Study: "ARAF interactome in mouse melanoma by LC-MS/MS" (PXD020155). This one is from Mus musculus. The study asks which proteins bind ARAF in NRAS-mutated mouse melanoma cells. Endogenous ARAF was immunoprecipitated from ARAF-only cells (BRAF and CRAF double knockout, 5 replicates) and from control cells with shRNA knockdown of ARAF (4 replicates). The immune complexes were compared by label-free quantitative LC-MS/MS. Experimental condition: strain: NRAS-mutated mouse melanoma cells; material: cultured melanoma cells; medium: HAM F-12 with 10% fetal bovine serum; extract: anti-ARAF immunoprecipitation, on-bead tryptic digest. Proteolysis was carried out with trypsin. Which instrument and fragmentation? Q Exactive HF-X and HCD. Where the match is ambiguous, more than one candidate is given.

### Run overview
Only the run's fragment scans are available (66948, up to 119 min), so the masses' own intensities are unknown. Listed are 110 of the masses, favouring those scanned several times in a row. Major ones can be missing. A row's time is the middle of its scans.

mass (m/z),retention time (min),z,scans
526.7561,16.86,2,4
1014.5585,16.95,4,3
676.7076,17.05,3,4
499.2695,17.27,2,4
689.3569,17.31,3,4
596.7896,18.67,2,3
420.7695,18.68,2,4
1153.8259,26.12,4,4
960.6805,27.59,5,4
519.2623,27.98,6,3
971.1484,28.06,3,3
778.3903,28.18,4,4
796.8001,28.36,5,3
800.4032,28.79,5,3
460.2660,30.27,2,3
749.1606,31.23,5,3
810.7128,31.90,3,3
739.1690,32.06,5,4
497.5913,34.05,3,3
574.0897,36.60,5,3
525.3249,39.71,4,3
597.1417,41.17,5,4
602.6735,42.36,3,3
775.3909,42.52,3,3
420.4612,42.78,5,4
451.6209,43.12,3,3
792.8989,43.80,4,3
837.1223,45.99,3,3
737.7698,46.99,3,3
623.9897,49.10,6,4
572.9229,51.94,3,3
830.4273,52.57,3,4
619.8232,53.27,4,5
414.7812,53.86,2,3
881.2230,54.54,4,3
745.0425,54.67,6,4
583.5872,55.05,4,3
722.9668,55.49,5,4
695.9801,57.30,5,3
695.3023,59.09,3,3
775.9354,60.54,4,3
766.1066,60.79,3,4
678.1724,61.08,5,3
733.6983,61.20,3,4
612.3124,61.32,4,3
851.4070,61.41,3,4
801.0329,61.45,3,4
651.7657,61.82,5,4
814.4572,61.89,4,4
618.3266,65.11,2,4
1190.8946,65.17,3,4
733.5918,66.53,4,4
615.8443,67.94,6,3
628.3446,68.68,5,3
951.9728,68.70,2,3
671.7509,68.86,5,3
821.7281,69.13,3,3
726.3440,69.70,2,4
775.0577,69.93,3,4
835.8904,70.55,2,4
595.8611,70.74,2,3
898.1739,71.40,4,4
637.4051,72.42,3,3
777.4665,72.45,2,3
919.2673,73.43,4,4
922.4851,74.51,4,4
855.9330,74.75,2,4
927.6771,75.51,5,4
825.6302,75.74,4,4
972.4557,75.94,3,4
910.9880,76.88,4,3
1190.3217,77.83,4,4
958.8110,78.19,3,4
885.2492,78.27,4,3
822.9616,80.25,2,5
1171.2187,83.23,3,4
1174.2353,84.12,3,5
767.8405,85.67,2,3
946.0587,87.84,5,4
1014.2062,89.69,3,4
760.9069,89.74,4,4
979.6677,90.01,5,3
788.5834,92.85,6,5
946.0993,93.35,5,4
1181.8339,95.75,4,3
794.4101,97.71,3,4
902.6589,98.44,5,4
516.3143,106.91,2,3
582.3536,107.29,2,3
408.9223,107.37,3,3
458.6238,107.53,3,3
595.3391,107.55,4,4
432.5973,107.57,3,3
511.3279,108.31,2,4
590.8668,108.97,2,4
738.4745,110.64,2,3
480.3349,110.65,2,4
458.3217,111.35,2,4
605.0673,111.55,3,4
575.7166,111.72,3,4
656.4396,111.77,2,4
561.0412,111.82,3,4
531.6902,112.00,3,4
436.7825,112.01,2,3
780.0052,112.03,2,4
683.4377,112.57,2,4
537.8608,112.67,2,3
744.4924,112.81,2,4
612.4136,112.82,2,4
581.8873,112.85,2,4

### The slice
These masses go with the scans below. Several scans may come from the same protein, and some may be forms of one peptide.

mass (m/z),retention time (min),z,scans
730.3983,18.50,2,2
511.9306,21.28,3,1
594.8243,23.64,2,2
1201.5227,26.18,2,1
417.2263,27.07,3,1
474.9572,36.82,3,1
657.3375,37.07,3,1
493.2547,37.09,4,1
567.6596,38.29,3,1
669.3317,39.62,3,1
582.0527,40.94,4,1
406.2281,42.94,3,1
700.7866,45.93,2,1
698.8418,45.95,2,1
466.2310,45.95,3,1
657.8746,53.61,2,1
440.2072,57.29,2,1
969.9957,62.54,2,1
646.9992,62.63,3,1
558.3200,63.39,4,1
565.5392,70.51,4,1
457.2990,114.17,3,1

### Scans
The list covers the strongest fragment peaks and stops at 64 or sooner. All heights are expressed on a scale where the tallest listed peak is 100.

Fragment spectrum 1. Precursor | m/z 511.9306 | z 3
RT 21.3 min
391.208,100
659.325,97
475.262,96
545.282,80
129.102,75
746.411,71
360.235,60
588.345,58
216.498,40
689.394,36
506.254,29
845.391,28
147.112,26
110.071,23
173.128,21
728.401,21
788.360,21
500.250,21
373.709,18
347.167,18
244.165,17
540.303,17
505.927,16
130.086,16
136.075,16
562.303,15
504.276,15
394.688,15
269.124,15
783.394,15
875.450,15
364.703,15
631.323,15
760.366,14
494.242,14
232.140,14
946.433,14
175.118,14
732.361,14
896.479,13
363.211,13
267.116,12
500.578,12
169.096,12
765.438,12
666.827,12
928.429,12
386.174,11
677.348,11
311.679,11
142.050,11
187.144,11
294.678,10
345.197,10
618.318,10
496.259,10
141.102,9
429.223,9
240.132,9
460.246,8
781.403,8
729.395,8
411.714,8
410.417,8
Matched peaks: 147.112 y_1 +K | 360.235 y_3 +GR | 475.262 y_4 +D | 588.345 y_5 +I | 294.678 y_5^2 | 689.394 y_6 +T | 345.197 y_6^2 | 746.411 y_7 +G | 373.709 y_7^2 | 875.450 y_8 +E | 391.208 b_3 +RAY | 545.282 b_5 +PG | 659.325 b_6 +N | 788.360 b_7 +E | 394.688 b_7^2 | 845.391 b_8 +G | 946.433 b_9 +T | 129.102 y_1-H2O | 130.086 y_1-NH3 | 728.401 y_7-H2O | 729.395 y_7-NH3 | 364.703 y_7-H2O^2 | 429.223 y_8-H2O^2 | 386.174 b_7-NH3^2 | 928.429 b_9-H2O | 363.211 a_3 | 505.927 parent-H2O^3 | 506.254 parent-NH3^3 | 269.124 internal PGN | 136.075 imm. Y
Match: RAYPGNEGTIDGRK (prob. 0.99)
From: Uncharacterized protein KIAA0930 homolog (Q3UE31)

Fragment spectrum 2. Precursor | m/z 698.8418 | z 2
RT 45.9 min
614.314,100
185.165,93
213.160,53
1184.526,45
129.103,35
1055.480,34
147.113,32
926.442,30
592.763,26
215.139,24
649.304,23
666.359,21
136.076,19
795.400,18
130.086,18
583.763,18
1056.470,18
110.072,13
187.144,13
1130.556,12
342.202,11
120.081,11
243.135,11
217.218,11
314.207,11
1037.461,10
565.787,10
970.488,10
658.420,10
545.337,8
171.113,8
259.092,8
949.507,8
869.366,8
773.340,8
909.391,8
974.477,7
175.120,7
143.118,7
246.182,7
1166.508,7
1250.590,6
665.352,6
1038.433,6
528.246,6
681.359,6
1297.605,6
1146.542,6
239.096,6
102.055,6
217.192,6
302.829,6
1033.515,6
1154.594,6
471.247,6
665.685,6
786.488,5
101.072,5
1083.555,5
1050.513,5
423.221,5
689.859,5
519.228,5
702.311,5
Matched peaks: 147.113 y_1 +K | 423.221 y_3 +FE | 666.359 y_5 +SR | 795.400 y_6 +E | 926.442 y_7 +M | 1055.480 y_8 +E | 528.246 y_8^2 | 1184.526 y_9 +E | 592.763 y_9^2 | 1297.605 y_10 +L | 649.304 y_10^2 | 213.160 b_2 +VL | 342.202 b_3 +E | 471.247 b_4 +E | 974.477 b_8 | 1250.590 b_10 +FE | 129.103 y_1-H2O | 130.086 y_1-NH3 | 1037.461 y_8-H2O | 1166.508 y_9-H2O | 583.763 y_9-H2O^2 | 185.165 a_2 | 314.207 a_3 | 215.139 internal LE-CO | 243.135 internal LE | 259.092 internal EE | 102.055 imm. E | 120.081 imm. F
Match: VLEEMESRFEK (prob. 0.99)
From: Protein lin-7 homolog C (Lin7c, O88952)

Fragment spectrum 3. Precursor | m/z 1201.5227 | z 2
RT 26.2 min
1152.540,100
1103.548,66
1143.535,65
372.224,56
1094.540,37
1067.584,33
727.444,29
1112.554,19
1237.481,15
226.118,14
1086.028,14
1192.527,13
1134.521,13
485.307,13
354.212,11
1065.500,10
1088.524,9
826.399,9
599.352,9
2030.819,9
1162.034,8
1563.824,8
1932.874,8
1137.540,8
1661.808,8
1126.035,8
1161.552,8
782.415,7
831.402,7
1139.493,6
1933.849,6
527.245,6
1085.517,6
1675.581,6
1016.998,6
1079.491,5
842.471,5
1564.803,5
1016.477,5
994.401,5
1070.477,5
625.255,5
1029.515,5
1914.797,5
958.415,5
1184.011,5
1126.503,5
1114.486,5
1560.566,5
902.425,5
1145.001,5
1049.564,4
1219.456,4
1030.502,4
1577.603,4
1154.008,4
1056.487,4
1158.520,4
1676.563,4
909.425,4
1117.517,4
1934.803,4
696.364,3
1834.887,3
Matched peaks: none made
Match: unidentified

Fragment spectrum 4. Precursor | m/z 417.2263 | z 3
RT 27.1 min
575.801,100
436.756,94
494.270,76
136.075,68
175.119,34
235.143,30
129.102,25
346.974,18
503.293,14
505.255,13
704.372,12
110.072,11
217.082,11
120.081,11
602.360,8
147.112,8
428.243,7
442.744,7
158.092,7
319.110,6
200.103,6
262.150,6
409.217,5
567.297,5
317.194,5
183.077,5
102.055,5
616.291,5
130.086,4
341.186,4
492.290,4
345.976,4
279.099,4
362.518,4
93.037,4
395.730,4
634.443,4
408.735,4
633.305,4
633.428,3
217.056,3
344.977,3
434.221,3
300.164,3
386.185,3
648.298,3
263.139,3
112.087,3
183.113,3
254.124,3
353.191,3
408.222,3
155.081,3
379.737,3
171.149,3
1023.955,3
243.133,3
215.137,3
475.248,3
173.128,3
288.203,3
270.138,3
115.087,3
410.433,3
Matched peaks: 175.119 y_1 +R | 317.194 y_3 +AA | 503.293 y_5 +SV | 602.360 y_6 +V | 379.737 y_7^2 +R | 436.756 y_8^2 +N | 494.270 y_9^2 +D | 575.801 y_10^2 +Y | 263.139 b_2 +VY | 158.092 y_1-NH3 | 300.164 y_3-NH3 | 428.243 y_8-NH3^2 | 235.143 a_2 | 279.099 internal YD | 112.087 imm. R-NH3 | 136.075 imm. Y
Match: VYDNRVSVAAR (prob. 0.99)
From: Uncharacterized protein KIAA0930 homolog (Q3UE31)

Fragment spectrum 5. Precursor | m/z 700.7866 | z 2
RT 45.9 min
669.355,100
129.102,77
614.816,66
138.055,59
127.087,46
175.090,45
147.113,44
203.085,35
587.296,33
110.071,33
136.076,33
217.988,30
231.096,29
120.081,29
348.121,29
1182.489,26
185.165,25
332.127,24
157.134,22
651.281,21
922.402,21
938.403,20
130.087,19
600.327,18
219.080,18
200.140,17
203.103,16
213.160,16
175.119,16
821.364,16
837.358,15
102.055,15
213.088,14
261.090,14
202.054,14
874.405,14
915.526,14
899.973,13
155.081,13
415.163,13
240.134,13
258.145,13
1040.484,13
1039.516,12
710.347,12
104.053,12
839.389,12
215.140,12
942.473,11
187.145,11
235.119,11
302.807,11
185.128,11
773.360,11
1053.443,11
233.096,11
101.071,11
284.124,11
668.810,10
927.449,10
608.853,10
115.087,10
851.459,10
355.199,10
Matched peaks: 147.113 y_1 +K | 821.364 y_6 | 922.402 y_7 +T | 1053.443 y_8 +M | 1182.489 y_9 +E | 219.080 b_2 +AM[+15.9949] | 348.121 b_3 +E | 129.102 y_1-H2O | 130.087 y_1-NH3 | 258.145 y_2-H2O | 155.081 b_2-CH4SO | 284.124 b_3-CH4SO | 415.163 b_4-CH4SO | 102.055 imm. E | 104.053 imm. M
Match: AM[+15.9949]EMTWNNMEK (prob. 0.98)
From: Nucleolar transcription factor 1 (Ubtf, P25976)

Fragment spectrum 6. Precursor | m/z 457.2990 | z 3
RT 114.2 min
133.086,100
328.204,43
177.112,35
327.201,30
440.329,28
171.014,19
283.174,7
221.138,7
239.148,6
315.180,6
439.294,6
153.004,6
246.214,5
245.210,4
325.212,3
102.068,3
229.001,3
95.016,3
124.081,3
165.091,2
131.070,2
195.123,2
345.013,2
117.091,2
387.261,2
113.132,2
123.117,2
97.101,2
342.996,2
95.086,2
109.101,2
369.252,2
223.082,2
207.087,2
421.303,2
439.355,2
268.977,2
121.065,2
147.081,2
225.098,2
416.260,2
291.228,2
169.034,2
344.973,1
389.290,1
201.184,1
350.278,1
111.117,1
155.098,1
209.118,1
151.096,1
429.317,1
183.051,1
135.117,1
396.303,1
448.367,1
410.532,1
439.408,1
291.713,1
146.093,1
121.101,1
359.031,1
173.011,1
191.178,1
Matched peaks: none made
Match: no reliable match

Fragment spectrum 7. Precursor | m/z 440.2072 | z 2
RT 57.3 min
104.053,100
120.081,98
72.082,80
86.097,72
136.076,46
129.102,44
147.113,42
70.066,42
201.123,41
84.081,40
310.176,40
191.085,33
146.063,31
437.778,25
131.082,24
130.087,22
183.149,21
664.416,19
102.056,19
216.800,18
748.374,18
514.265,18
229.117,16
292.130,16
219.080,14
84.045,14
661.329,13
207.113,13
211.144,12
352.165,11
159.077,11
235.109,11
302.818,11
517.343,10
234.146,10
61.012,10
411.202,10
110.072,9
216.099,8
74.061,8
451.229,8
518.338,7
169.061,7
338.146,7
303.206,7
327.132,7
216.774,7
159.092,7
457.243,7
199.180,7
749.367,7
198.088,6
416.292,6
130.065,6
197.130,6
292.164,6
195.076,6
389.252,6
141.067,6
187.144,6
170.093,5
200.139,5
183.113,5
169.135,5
Matched peaks: 147.113 y_1 +K | 310.176 y_2 +Y | 457.243 y_3 +F | 514.265 y_4 +G | 661.329 y_5 +F | 219.080 b_2 +MS | 129.102 y_1-H2O | 130.087 y_1-NH3 | 292.164 y_2-H2O | 191.085 a_2 | 292.130 internal SFG | 352.165 internal FGF | 84.081 imm. K-NH3 | 104.053 imm. M | 120.081 imm. F | 136.076 imm. Y
Match: MSFGFYK (prob. 0.99)
From: Uncharacterized protein KIAA0930 homolog (Q3UE31)

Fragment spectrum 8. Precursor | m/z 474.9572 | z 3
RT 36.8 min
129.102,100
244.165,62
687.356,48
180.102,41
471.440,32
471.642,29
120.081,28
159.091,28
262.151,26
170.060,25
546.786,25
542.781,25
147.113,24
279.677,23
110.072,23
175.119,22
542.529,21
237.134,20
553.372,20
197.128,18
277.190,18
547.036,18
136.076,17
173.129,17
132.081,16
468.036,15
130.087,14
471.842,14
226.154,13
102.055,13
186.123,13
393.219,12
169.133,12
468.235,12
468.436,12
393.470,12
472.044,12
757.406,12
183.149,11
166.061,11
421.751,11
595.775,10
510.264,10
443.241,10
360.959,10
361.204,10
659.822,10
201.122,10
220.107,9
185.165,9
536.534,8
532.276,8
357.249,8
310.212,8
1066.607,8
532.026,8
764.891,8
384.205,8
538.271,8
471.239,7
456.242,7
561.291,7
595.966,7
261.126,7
Matched peaks: 147.113 y_1 +K | 244.165 y_2 +P | 357.249 y_3 +I | 553.372 y_5 +PV | 277.190 y_5^2 | 757.406 b_6 | 1066.607 b_9 +LPV | 129.102 y_1-H2O | 130.087 y_1-NH3 | 226.154 y_2-H2O | 102.055 imm. E
Match: LKEKEELPVIPK (prob. 0.90)
From: Coiled-coil domain-containing protein 86 (Ccdc86, Q9JJ89)

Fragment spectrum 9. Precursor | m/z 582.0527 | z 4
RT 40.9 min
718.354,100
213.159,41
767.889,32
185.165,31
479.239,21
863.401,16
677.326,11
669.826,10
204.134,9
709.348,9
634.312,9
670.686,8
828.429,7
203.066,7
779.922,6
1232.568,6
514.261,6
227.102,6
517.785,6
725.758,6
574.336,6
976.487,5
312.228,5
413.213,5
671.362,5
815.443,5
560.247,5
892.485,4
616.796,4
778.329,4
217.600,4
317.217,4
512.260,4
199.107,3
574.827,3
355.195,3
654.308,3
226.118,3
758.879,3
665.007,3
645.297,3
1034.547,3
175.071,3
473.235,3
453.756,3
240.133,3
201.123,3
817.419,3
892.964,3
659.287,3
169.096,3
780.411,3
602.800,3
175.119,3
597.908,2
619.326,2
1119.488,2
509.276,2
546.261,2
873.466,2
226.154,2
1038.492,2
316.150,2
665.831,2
Matched peaks: 413.213 y_3 +HEK | 514.261 y_4 +T | 677.326 y_5 +Y | 863.401 y_6 +W | 976.487 y_7 +L | 828.429 y_13^2 | 892.485 y_14^2 +K | 670.686 y_16^3 +PE | 203.066 b_2 +SD | 316.150 b_3 +I | 175.071 a_2
Match: SDIPEKPKTPQQLWYTHEK (prob. 0.99)
From: Nucleolar transcription factor 1 (Ubtf, P25976)

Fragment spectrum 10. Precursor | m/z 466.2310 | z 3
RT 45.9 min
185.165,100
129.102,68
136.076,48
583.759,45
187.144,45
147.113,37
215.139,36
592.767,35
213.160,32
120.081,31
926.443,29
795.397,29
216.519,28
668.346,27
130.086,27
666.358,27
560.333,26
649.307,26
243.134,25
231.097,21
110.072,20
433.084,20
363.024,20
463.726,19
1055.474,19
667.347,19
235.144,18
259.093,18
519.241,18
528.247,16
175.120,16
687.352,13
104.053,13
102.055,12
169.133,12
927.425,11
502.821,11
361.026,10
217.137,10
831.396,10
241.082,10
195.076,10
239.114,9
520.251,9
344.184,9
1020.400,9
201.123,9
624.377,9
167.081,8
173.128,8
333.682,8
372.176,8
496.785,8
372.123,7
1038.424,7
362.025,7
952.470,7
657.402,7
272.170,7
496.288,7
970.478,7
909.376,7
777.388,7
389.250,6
The same neutral mass as scan 2, in a different charge state and at about the same time. The peaks in common include that scan's y_1, y_5, y_6, y_7, y_8, y_8^2, y_9^2 and y_10^2.
Matched peaks: 147.113 y_1 +K | 666.358 y_5 | 333.682 y_5^2 | 795.397 y_6 +E | 926.443 y_7 +M | 463.726 y_7^2 | 1055.474 y_8 +E | 528.247 y_8^2 | 592.767 y_9^2 +E | 649.307 y_10^2 +L | 213.160 b_2 +VL | 129.102 y_1-H2O | 130.086 y_1-NH3 | 777.388 y_6-H2O | 519.241 y_8-H2O^2 | 583.759 y_9-H2O^2 | 185.165 a_2 | 215.139 internal LE-CO | 231.097 internal EE-CO | 241.082 internal EE-H2O | 243.134 internal LE | 259.093 internal EE | 372.176 internal LEE | 520.251 internal ESRF | 102.055 imm. E | 104.053 imm. M | 120.081 imm. F
Match: VLEEMESRFEK (prob. 0.99)
From: Protein lin-7 homolog C (Lin7c, O88952)

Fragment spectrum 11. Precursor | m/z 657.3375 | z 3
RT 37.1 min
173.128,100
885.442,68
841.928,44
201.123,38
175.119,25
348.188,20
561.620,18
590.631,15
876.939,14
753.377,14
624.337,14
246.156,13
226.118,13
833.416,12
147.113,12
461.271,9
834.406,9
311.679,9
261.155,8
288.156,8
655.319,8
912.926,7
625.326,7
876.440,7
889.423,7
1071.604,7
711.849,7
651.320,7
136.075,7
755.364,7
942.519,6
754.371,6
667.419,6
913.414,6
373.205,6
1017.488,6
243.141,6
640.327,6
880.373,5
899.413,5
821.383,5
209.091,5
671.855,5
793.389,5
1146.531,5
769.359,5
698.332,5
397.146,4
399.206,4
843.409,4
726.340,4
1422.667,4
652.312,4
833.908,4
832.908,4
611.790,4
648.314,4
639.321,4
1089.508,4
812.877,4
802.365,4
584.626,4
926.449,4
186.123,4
Matched peaks: 147.113 y_1 +K | 261.155 y_2 +N | 348.188 y_3 +S | 461.271 y_4 +I | 624.337 y_5 +Y | 753.377 y_6 +E | 671.855 y_11^2 | 841.928 y_14^2 +PQD | 561.620 y_14^3 | 885.442 y_15^2 +S | 590.631 y_15^3 | 201.123 b_2 +SL | 288.156 b_3 +S | 755.364 b_13^2 | 833.416 y_14-NH3^2 | 876.440 y_15-H2O^2 | 876.939 y_15-NH3^2 | 173.128 a_2 | 226.118 internal PQ | 639.321 internal PQDRAA | 136.075 imm. Y
Match: SLSPQDRAAYKEYISNK (prob. 0.99)
From: Nucleolar transcription factor 1 (Ubtf, P25976)

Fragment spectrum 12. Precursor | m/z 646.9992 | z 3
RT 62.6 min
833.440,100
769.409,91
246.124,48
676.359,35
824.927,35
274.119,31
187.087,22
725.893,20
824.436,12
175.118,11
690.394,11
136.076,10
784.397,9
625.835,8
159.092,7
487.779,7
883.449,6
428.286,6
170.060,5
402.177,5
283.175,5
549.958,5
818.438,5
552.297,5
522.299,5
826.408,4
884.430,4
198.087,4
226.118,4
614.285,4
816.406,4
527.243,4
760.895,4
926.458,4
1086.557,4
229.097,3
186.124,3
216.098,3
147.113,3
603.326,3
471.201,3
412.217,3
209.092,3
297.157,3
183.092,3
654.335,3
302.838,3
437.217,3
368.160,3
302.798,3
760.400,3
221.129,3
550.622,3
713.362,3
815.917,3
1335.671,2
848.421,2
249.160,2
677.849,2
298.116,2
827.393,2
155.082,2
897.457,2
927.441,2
Matched peaks: 175.118 y_1 +R | 522.299 y_4 +SFI | 690.394 y_6 +PA | 487.779 y_8^2 +RQ | 552.297 y_9^2 +E | 625.835 y_10^2 +F | 676.359 y_11^2 +T | 725.893 y_12^2 +V | 769.409 y_13^2 +S | 833.440 y_14^2 +Q | 274.119 b_2 +SW | 402.177 b_3 +Q | 1086.557 y_9-NH3 | 760.400 y_13-H2O^2 | 760.895 y_13-NH3^2 | 824.436 y_14-H2O^2 | 824.927 y_14-NH3^2 | 471.201 b_4-H2O | 246.124 a_2 | 198.087 internal QS-H2O | 216.098 internal QS | 226.118 internal QP | 297.157 internal QPA | 159.092 imm. W
Match: SWQSVTFERQPASFIR (prob. 0.99)
From: BTB/POZ domain-containing protein 9 (Btbd9, Q8C726)

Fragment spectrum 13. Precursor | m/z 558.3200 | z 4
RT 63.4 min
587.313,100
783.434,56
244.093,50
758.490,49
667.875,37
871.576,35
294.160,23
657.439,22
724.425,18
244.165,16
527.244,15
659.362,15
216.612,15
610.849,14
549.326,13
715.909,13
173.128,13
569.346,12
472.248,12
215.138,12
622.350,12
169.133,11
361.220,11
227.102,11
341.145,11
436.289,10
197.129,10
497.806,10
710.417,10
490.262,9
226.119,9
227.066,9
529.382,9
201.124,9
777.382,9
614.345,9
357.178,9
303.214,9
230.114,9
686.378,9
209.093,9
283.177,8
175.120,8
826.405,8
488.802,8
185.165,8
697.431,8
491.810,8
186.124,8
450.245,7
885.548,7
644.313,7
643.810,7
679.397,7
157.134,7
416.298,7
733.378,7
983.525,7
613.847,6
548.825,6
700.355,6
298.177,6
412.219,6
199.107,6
Matched peaks: 175.120 y_1 +R | 361.220 y_3 +VS | 490.262 y_4 +E | 587.313 y_5 +P | 294.160 y_5^2 | 686.378 y_6 +V | 783.434 y_7 +P | 569.346 b_5 | 697.431 b_6 +K | 497.806 b_9^2 +PLS | 610.849 b_11^2 +PE | 667.875 b_12^2 +N | 724.425 b_13^2 +L | 472.248 y_4-H2O | 488.802 b_9-H2O^2 | 659.362 b_12-NH3^2 | 715.909 b_13-NH3^2 | 169.133 internal PV-CO | 173.128 internal LS-CO | 197.129 internal PV | 199.107 internal PE-CO | 201.124 internal LS | 209.093 internal PE-H2O | 227.102 internal PE | 244.093 internal EN | 298.177 internal PLS | 341.145 internal PEN | 357.178 internal ENL
Match: RLEGLKPLSPENLPVPEVSR (prob. 0.99)
From: Coiled-coil domain-containing protein 86 (Ccdc86, Q9JJ89)

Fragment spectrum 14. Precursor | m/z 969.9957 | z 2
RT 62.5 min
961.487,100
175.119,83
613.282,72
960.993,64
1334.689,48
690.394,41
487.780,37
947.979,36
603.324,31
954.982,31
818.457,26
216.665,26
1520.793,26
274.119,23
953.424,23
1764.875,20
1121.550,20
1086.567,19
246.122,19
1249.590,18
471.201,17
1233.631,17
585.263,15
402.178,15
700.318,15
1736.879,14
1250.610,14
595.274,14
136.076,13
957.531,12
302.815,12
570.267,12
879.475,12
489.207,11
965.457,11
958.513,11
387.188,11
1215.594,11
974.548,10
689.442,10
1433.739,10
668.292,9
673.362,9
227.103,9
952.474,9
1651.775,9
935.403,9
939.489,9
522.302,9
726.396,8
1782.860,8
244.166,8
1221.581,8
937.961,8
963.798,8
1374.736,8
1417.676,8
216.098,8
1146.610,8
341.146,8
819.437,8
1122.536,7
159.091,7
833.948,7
The same neutral mass as scan 12, at another charge and at about the same time. Shared peaks include scan 12's b_2, b_3, y_1, y_4, y_6 and y_8^2.
Matched peaks: 175.119 y_1 +R | 522.302 y_4 +SFI | 690.394 y_6 +PA | 818.457 y_7 +Q | 974.548 y_8 +R | 487.780 y_8^2 | 274.119 b_2 +SW | 402.178 b_3 +Q | 489.207 b_4 +S | 1121.550 b_9 | 1249.590 b_10 +Q | 1417.676 b_12 +PA | 1651.775 b_14 +SF | 1764.875 b_15 +I | 673.362 y_6-NH3 | 957.531 y_8-NH3 | 1086.567 y_9-NH3 | 1233.631 y_10-NH3 | 1334.689 y_11-NH3 | 1433.739 y_12-NH3 | 1520.793 y_13-NH3 | 471.201 b_4-H2O | 570.267 b_5-H2O | 246.122 a_2 | 1736.879 a_15 | 960.993 parent-H2O^2 | 961.487 parent-NH3^2 | 216.098 internal QS | 159.091 imm. W
Match: SWQSVTFERQPASFIR (prob. 0.99)
From: BTB/POZ domain-containing protein 9 (Btbd9, Q8C726)

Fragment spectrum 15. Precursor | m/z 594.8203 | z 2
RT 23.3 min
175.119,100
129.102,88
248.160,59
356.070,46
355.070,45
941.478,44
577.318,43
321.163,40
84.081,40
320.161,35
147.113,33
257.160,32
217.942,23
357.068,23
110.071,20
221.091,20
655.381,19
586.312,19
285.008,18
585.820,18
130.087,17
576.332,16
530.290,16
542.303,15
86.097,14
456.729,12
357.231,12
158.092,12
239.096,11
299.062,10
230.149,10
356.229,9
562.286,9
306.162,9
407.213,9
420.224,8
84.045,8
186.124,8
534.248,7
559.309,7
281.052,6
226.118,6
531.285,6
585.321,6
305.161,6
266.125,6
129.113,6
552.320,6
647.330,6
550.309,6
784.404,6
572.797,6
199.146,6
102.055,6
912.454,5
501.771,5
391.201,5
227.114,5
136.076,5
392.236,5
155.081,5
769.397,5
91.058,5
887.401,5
Matched peaks: 147.113 y_1 +K | 248.160 y_2 +T | 534.248 y_5 +NGD | 647.330 y_6 +L | 542.303 b_5 | 655.381 b_6 +L | 941.478 b_9 +NGD | 129.102 y_1-H2O | 130.087 y_1-NH3 | 230.149 y_2-H2O | 227.114 b_2-NH3 | 585.820 parent-H2O^2 | 586.312 parent-NH3^2 | 84.081 imm. K-NH3 | 86.097 imm. L/I | 129.113 imm. R
Match: SRNALLNGDTK (prob. 0.90)
From: BTB/POZ domain-containing protein 9 (Btbd9, Q8C726)

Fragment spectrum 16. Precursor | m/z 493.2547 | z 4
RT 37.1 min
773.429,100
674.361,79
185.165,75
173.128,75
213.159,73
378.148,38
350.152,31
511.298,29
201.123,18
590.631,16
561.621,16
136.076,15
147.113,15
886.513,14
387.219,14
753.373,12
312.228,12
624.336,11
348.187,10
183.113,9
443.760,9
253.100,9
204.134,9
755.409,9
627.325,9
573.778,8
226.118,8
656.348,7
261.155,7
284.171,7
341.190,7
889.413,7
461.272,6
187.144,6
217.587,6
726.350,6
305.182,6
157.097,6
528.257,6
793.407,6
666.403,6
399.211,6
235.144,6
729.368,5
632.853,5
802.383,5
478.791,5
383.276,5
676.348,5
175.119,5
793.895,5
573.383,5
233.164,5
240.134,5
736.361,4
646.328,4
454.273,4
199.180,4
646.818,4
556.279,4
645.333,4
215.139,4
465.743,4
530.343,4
Same neutral mass as scan 11, in a different charge state and at about the same time. Shared peaks include scan 11's y_1, y_2, y_3, y_4, y_5, y_6, y_14^3 and y_15^3.
Matched peaks: 147.113 y_1 +K | 261.155 y_2 +N | 348.187 y_3 +S | 461.272 y_4 +I | 624.336 y_5 +Y | 753.373 y_6 +E | 729.368 y_12^2 | 793.407 y_13^2 +Q | 561.621 y_14^3 +P | 590.631 y_15^3 +S | 201.123 b_2 +SL | 183.113 b_2-H2O | 173.128 a_2 | 136.076 imm. Y
Match: SLSPQDRAAYKEYISNK (prob. 0.99)
From: Nucleolar transcription factor 1 (Ubtf, P25976)
Apparently also in the isolation window: VLVYGLGHK (2+, m/z 493.30): 213.159 b_2 | 284.171 y_2 | 312.228 b_3 | 341.190 y_3 | 454.273 y_4 | 511.298 y_5 | 674.361 y_6 | 773.429 y_7 | 886.513 y_8

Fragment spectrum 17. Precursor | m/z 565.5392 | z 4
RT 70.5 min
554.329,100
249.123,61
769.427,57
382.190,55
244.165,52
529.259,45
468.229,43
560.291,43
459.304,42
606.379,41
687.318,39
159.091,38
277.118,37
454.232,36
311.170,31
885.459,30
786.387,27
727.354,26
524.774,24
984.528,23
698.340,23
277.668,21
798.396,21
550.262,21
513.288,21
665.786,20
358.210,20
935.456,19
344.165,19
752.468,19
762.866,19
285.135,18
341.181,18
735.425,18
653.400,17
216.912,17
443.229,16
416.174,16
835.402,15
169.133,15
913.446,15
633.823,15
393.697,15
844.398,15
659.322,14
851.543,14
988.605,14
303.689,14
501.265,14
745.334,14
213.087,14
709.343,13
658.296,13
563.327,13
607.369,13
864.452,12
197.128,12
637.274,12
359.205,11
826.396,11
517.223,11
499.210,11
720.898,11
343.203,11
Matched peaks: 459.304 y_4 | 606.379 y_5 +F | 303.689 y_5^2 | 735.425 y_6 +E | 864.452 y_7 +E | 277.118 b_2 +FE | 798.396 b_6 | 935.456 b_7 +H | 468.229 b_7^2 | 524.774 b_8^2 +L | 560.291 b_9^2 +A | 633.823 b_10^2 +F | 698.340 b_11^2 +E | 762.866 b_12^2 +E | 359.205 y_6-H2O^2 | 249.123 a_2
Match: FEARFFHLAFEEEFGRVK (prob. 0.99)
From: Eukaryotic translation initiation factor 3 subunit I (Eif3i, Q9QZD9)
Apparently also in the isolation window: IMHFPTWVDLKGEDSVPDTVHHVVVPVNPK (6+, m/z 566.30): 244.165 y_2 | 358.210 y_3 | 382.190 b_3 | 529.259 b_4 | 554.329 y_5 | 653.400 y_6 | 752.468 y_7

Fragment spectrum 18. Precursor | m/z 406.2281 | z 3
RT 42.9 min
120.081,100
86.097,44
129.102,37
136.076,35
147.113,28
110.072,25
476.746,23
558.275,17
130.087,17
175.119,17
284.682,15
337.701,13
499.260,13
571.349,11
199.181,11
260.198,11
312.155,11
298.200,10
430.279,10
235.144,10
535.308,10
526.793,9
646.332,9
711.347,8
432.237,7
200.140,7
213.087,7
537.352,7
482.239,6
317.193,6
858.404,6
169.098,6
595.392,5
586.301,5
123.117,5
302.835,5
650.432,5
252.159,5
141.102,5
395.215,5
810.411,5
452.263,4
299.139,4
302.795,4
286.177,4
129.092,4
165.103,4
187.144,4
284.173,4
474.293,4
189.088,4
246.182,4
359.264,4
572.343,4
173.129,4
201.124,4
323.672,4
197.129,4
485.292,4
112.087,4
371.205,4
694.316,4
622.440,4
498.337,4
Matched peaks: 147.113 y_1 +K | 260.198 y_2 +L | 359.264 y_3 +V | 474.293 y_4 +D | 571.349 y_5 +P | 286.177 y_5^2 | 535.308 y_9^2 | 432.237 b_3 +FQR | 646.332 b_5 +VD | 323.672 b_5^2 | 858.404 b_7 +PD | 129.102 y_1-H2O | 130.087 y_1-NH3 | 526.793 y_9-NH3^2 | 312.155 internal VDP | 371.205 internal RVD | 499.260 internal QRVD | 86.097 imm. L/I | 112.087 imm. R-NH3 | 120.081 imm. F
Match: FQRVDPDVLK (prob. 0.99)
From: Protein BTG3 (Btg3, P50615)

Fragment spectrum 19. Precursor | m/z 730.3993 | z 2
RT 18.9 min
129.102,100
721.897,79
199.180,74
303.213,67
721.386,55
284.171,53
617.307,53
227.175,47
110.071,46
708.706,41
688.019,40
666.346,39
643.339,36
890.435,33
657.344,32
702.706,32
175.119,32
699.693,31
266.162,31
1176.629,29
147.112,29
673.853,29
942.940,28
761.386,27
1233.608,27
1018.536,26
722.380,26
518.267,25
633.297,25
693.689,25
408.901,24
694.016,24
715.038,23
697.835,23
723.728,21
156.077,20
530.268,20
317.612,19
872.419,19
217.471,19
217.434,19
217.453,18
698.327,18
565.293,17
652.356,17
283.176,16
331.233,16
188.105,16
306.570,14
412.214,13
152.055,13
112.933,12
Matched peaks: 147.112 y_1 +K | 284.171 y_2 +H | 518.267 y_4 +AY | 633.297 y_5 +D | 761.386 y_6 +K | 890.435 y_7 +E | 1018.536 y_8 +K | 1233.608 y_10 +SQ | 617.307 y_10^2 | 673.853 y_11^2 +L | 227.175 b_2 +LL | 1176.629 b_10 | 657.344 b_11^2 +H | 129.102 y_1-H2O | 266.162 y_2-H2O | 872.419 y_7-H2O | 565.293 y_9-NH3^2 | 199.180 a_2 | 721.386 parent-H2O^2 | 721.897 parent-NH3^2 | 110.071 imm. H
Match: LLSQKEKDAYHK (prob. 0.99)
From: Nucleolar transcription factor 1 (Ubtf, P25976)

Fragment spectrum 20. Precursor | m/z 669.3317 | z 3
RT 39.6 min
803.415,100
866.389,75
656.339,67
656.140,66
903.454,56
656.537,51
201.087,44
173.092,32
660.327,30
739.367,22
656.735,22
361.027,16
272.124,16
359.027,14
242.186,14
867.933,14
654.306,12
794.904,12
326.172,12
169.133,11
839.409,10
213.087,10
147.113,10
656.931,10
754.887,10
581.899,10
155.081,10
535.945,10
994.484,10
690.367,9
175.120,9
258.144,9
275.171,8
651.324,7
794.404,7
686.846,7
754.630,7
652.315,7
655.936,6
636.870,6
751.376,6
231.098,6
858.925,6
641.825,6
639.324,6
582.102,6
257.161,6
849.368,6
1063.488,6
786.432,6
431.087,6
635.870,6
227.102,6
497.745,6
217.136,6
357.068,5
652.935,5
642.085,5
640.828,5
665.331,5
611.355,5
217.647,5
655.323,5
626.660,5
Matched peaks: 147.113 y_1 +K | 640.828 y_10^2 | 690.367 y_11^2 +V | 754.887 y_12^2 +E | 803.415 y_13^2 +P | 867.933 y_14^2 +E | 903.454 y_15^2 +A | 201.087 b_2 +AE | 272.124 b_3 +A | 794.404 y_13-H2O^2 | 794.904 y_13-NH3^2 | 858.925 y_14-H2O^2 | 173.092 a_2 | 326.172 internal PEV
Match: AEAEPEVEVEVYRRDSK (prob. 0.99)
From: Uncharacterized protein KIAA0930 homolog (Q3UE31)

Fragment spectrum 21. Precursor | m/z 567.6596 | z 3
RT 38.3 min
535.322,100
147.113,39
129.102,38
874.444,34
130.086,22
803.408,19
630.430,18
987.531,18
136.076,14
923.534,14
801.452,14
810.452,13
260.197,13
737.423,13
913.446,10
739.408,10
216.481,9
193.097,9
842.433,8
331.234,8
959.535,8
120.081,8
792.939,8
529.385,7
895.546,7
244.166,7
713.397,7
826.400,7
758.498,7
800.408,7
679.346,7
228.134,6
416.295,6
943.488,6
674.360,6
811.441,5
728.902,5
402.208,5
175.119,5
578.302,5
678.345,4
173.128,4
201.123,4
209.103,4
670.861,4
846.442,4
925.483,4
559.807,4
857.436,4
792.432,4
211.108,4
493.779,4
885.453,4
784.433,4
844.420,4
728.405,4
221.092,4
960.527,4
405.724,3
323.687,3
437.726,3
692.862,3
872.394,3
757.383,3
Matched peaks: 147.113 y_1 +K | 416.295 y_3 +LR | 529.385 y_4 +L | 630.430 y_5 +T | 758.498 y_6 +Q | 737.423 y_12^2 | 801.452 y_13^2 +Q | 228.134 b_2 +VQ | 713.397 b_6 | 842.433 b_7 +E | 943.488 b_8 +T | 129.102 y_1-H2O | 130.086 y_1-NH3 | 728.405 y_12-H2O^2 | 728.902 y_12-NH3^2 | 792.432 y_13-H2O^2 | 792.939 y_13-NH3^2 | 211.108 b_2-NH3 | 925.483 b_8-H2O
Match: VQTRLDETQTLLRK (prob. 0.99)
From: Dynactin subunit 1 (Dctn1, O08788)

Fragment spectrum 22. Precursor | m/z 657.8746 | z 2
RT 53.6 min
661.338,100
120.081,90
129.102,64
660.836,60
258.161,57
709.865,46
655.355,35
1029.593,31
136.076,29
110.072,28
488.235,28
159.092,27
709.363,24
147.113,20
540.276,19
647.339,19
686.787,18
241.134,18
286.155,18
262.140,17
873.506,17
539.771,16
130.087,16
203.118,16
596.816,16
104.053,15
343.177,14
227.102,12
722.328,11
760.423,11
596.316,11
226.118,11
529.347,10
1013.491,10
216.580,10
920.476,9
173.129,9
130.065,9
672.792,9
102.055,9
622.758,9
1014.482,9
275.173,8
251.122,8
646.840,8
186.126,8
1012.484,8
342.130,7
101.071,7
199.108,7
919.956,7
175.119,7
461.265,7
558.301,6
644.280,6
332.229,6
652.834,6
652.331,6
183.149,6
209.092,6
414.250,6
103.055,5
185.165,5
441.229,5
Matched peaks: 147.113 y_1 +K | 332.229 y_3 +KG | 647.339 y_6 +DEA | 760.423 y_7 +L | 873.506 y_8 +I | 1029.593 y_10 +GV | 286.155 b_2 +WV | 343.177 b_3 +G | 129.102 y_1-H2O | 130.087 y_1-NH3 | 258.161 a_2 | 102.055 imm. E | 159.092 imm. W
Match: WVGVILDEAKGK (prob. 0.99)
From: Dynactin subunit 1 (Dctn1, O08788)

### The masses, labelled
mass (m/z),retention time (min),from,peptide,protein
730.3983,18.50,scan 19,LLSQKEKDAYHK,Ubtf
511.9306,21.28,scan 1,RAYPGNEGTIDGRK,Uncharacterized protein KIAA0930 homolog (Q3UE31)
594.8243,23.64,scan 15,SRNALLNGDTK,Btbd9
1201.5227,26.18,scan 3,unknown,-
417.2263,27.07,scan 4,VYDNRVSVAAR,Uncharacterized protein KIAA0930 homolog (Q3UE31)
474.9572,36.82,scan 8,LKEKEELPVIPK,Ccdc86
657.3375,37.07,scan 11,SLSPQDRAAYKEYISNK,Ubtf
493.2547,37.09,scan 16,SLSPQDRAAYKEYISNK,Ubtf
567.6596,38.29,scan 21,VQTRLDETQTLLRK,Dctn1
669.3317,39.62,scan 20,AEAEPEVEVEVYRRDSK,Uncharacterized protein KIAA0930 homolog (Q3UE31)
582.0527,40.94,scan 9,SDIPEKPKTPQQLWYTHEK,Ubtf
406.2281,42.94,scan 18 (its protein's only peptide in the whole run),FQRVDPDVLK,Btg3 (rests on one peptide)
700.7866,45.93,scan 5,AM[+15.9949]EMTWNNMEK,Ubtf
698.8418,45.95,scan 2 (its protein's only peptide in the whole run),VLEEMESRFEK,Lin7c (rests on one peptide)
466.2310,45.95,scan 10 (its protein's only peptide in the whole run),VLEEMESRFEK,Lin7c (rests on one peptide)
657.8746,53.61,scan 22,WVGVILDEAKGK,Dctn1
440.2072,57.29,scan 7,MSFGFYK,Uncharacterized protein KIAA0930 homolog (Q3UE31)
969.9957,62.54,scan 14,SWQSVTFERQPASFIR,Btbd9
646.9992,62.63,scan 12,SWQSVTFERQPASFIR,Btbd9
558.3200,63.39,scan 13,RLEGLKPLSPENLPVPEVSR,Ccdc86
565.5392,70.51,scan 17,FEARFFHLAFEEEFGRVK,Eif3i
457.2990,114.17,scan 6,unknown,-

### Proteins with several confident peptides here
- Scans 1, 4, 7 and 20: 4 peptides of Uncharacterized protein KIAA0930 homolog (Q3UE31). These scans cover residues 59-89, 216-226 and 231-237 of its 404 residues.
- Scans 5, 9, 11, 16 and 19: 4 peptides of Nucleolar transcription factor 1 (Ubtf, P25976). These scans cover residues 193-211, 334-345, 514-524 and 636-652 of its 765 residues.
- Scans 8 and 13: 2 peptides of Coiled-coil domain-containing protein 86 (Ccdc86, Q9JJ89). These scans cover residues 10-29 and 292-303 of its 426 residues.
- Scans 12, 14 and 15: 2 peptides of BTB/POZ domain-containing protein 9 (Btbd9, Q8C726). These scans cover residues 443-453 and 522-537 of its 612 residues.
- Scans 21 and 22: 2 peptides of Dynactin subunit 1 (Dctn1, O08788). These scans cover residues 57-68 and 994-1007 of its 1281 residues.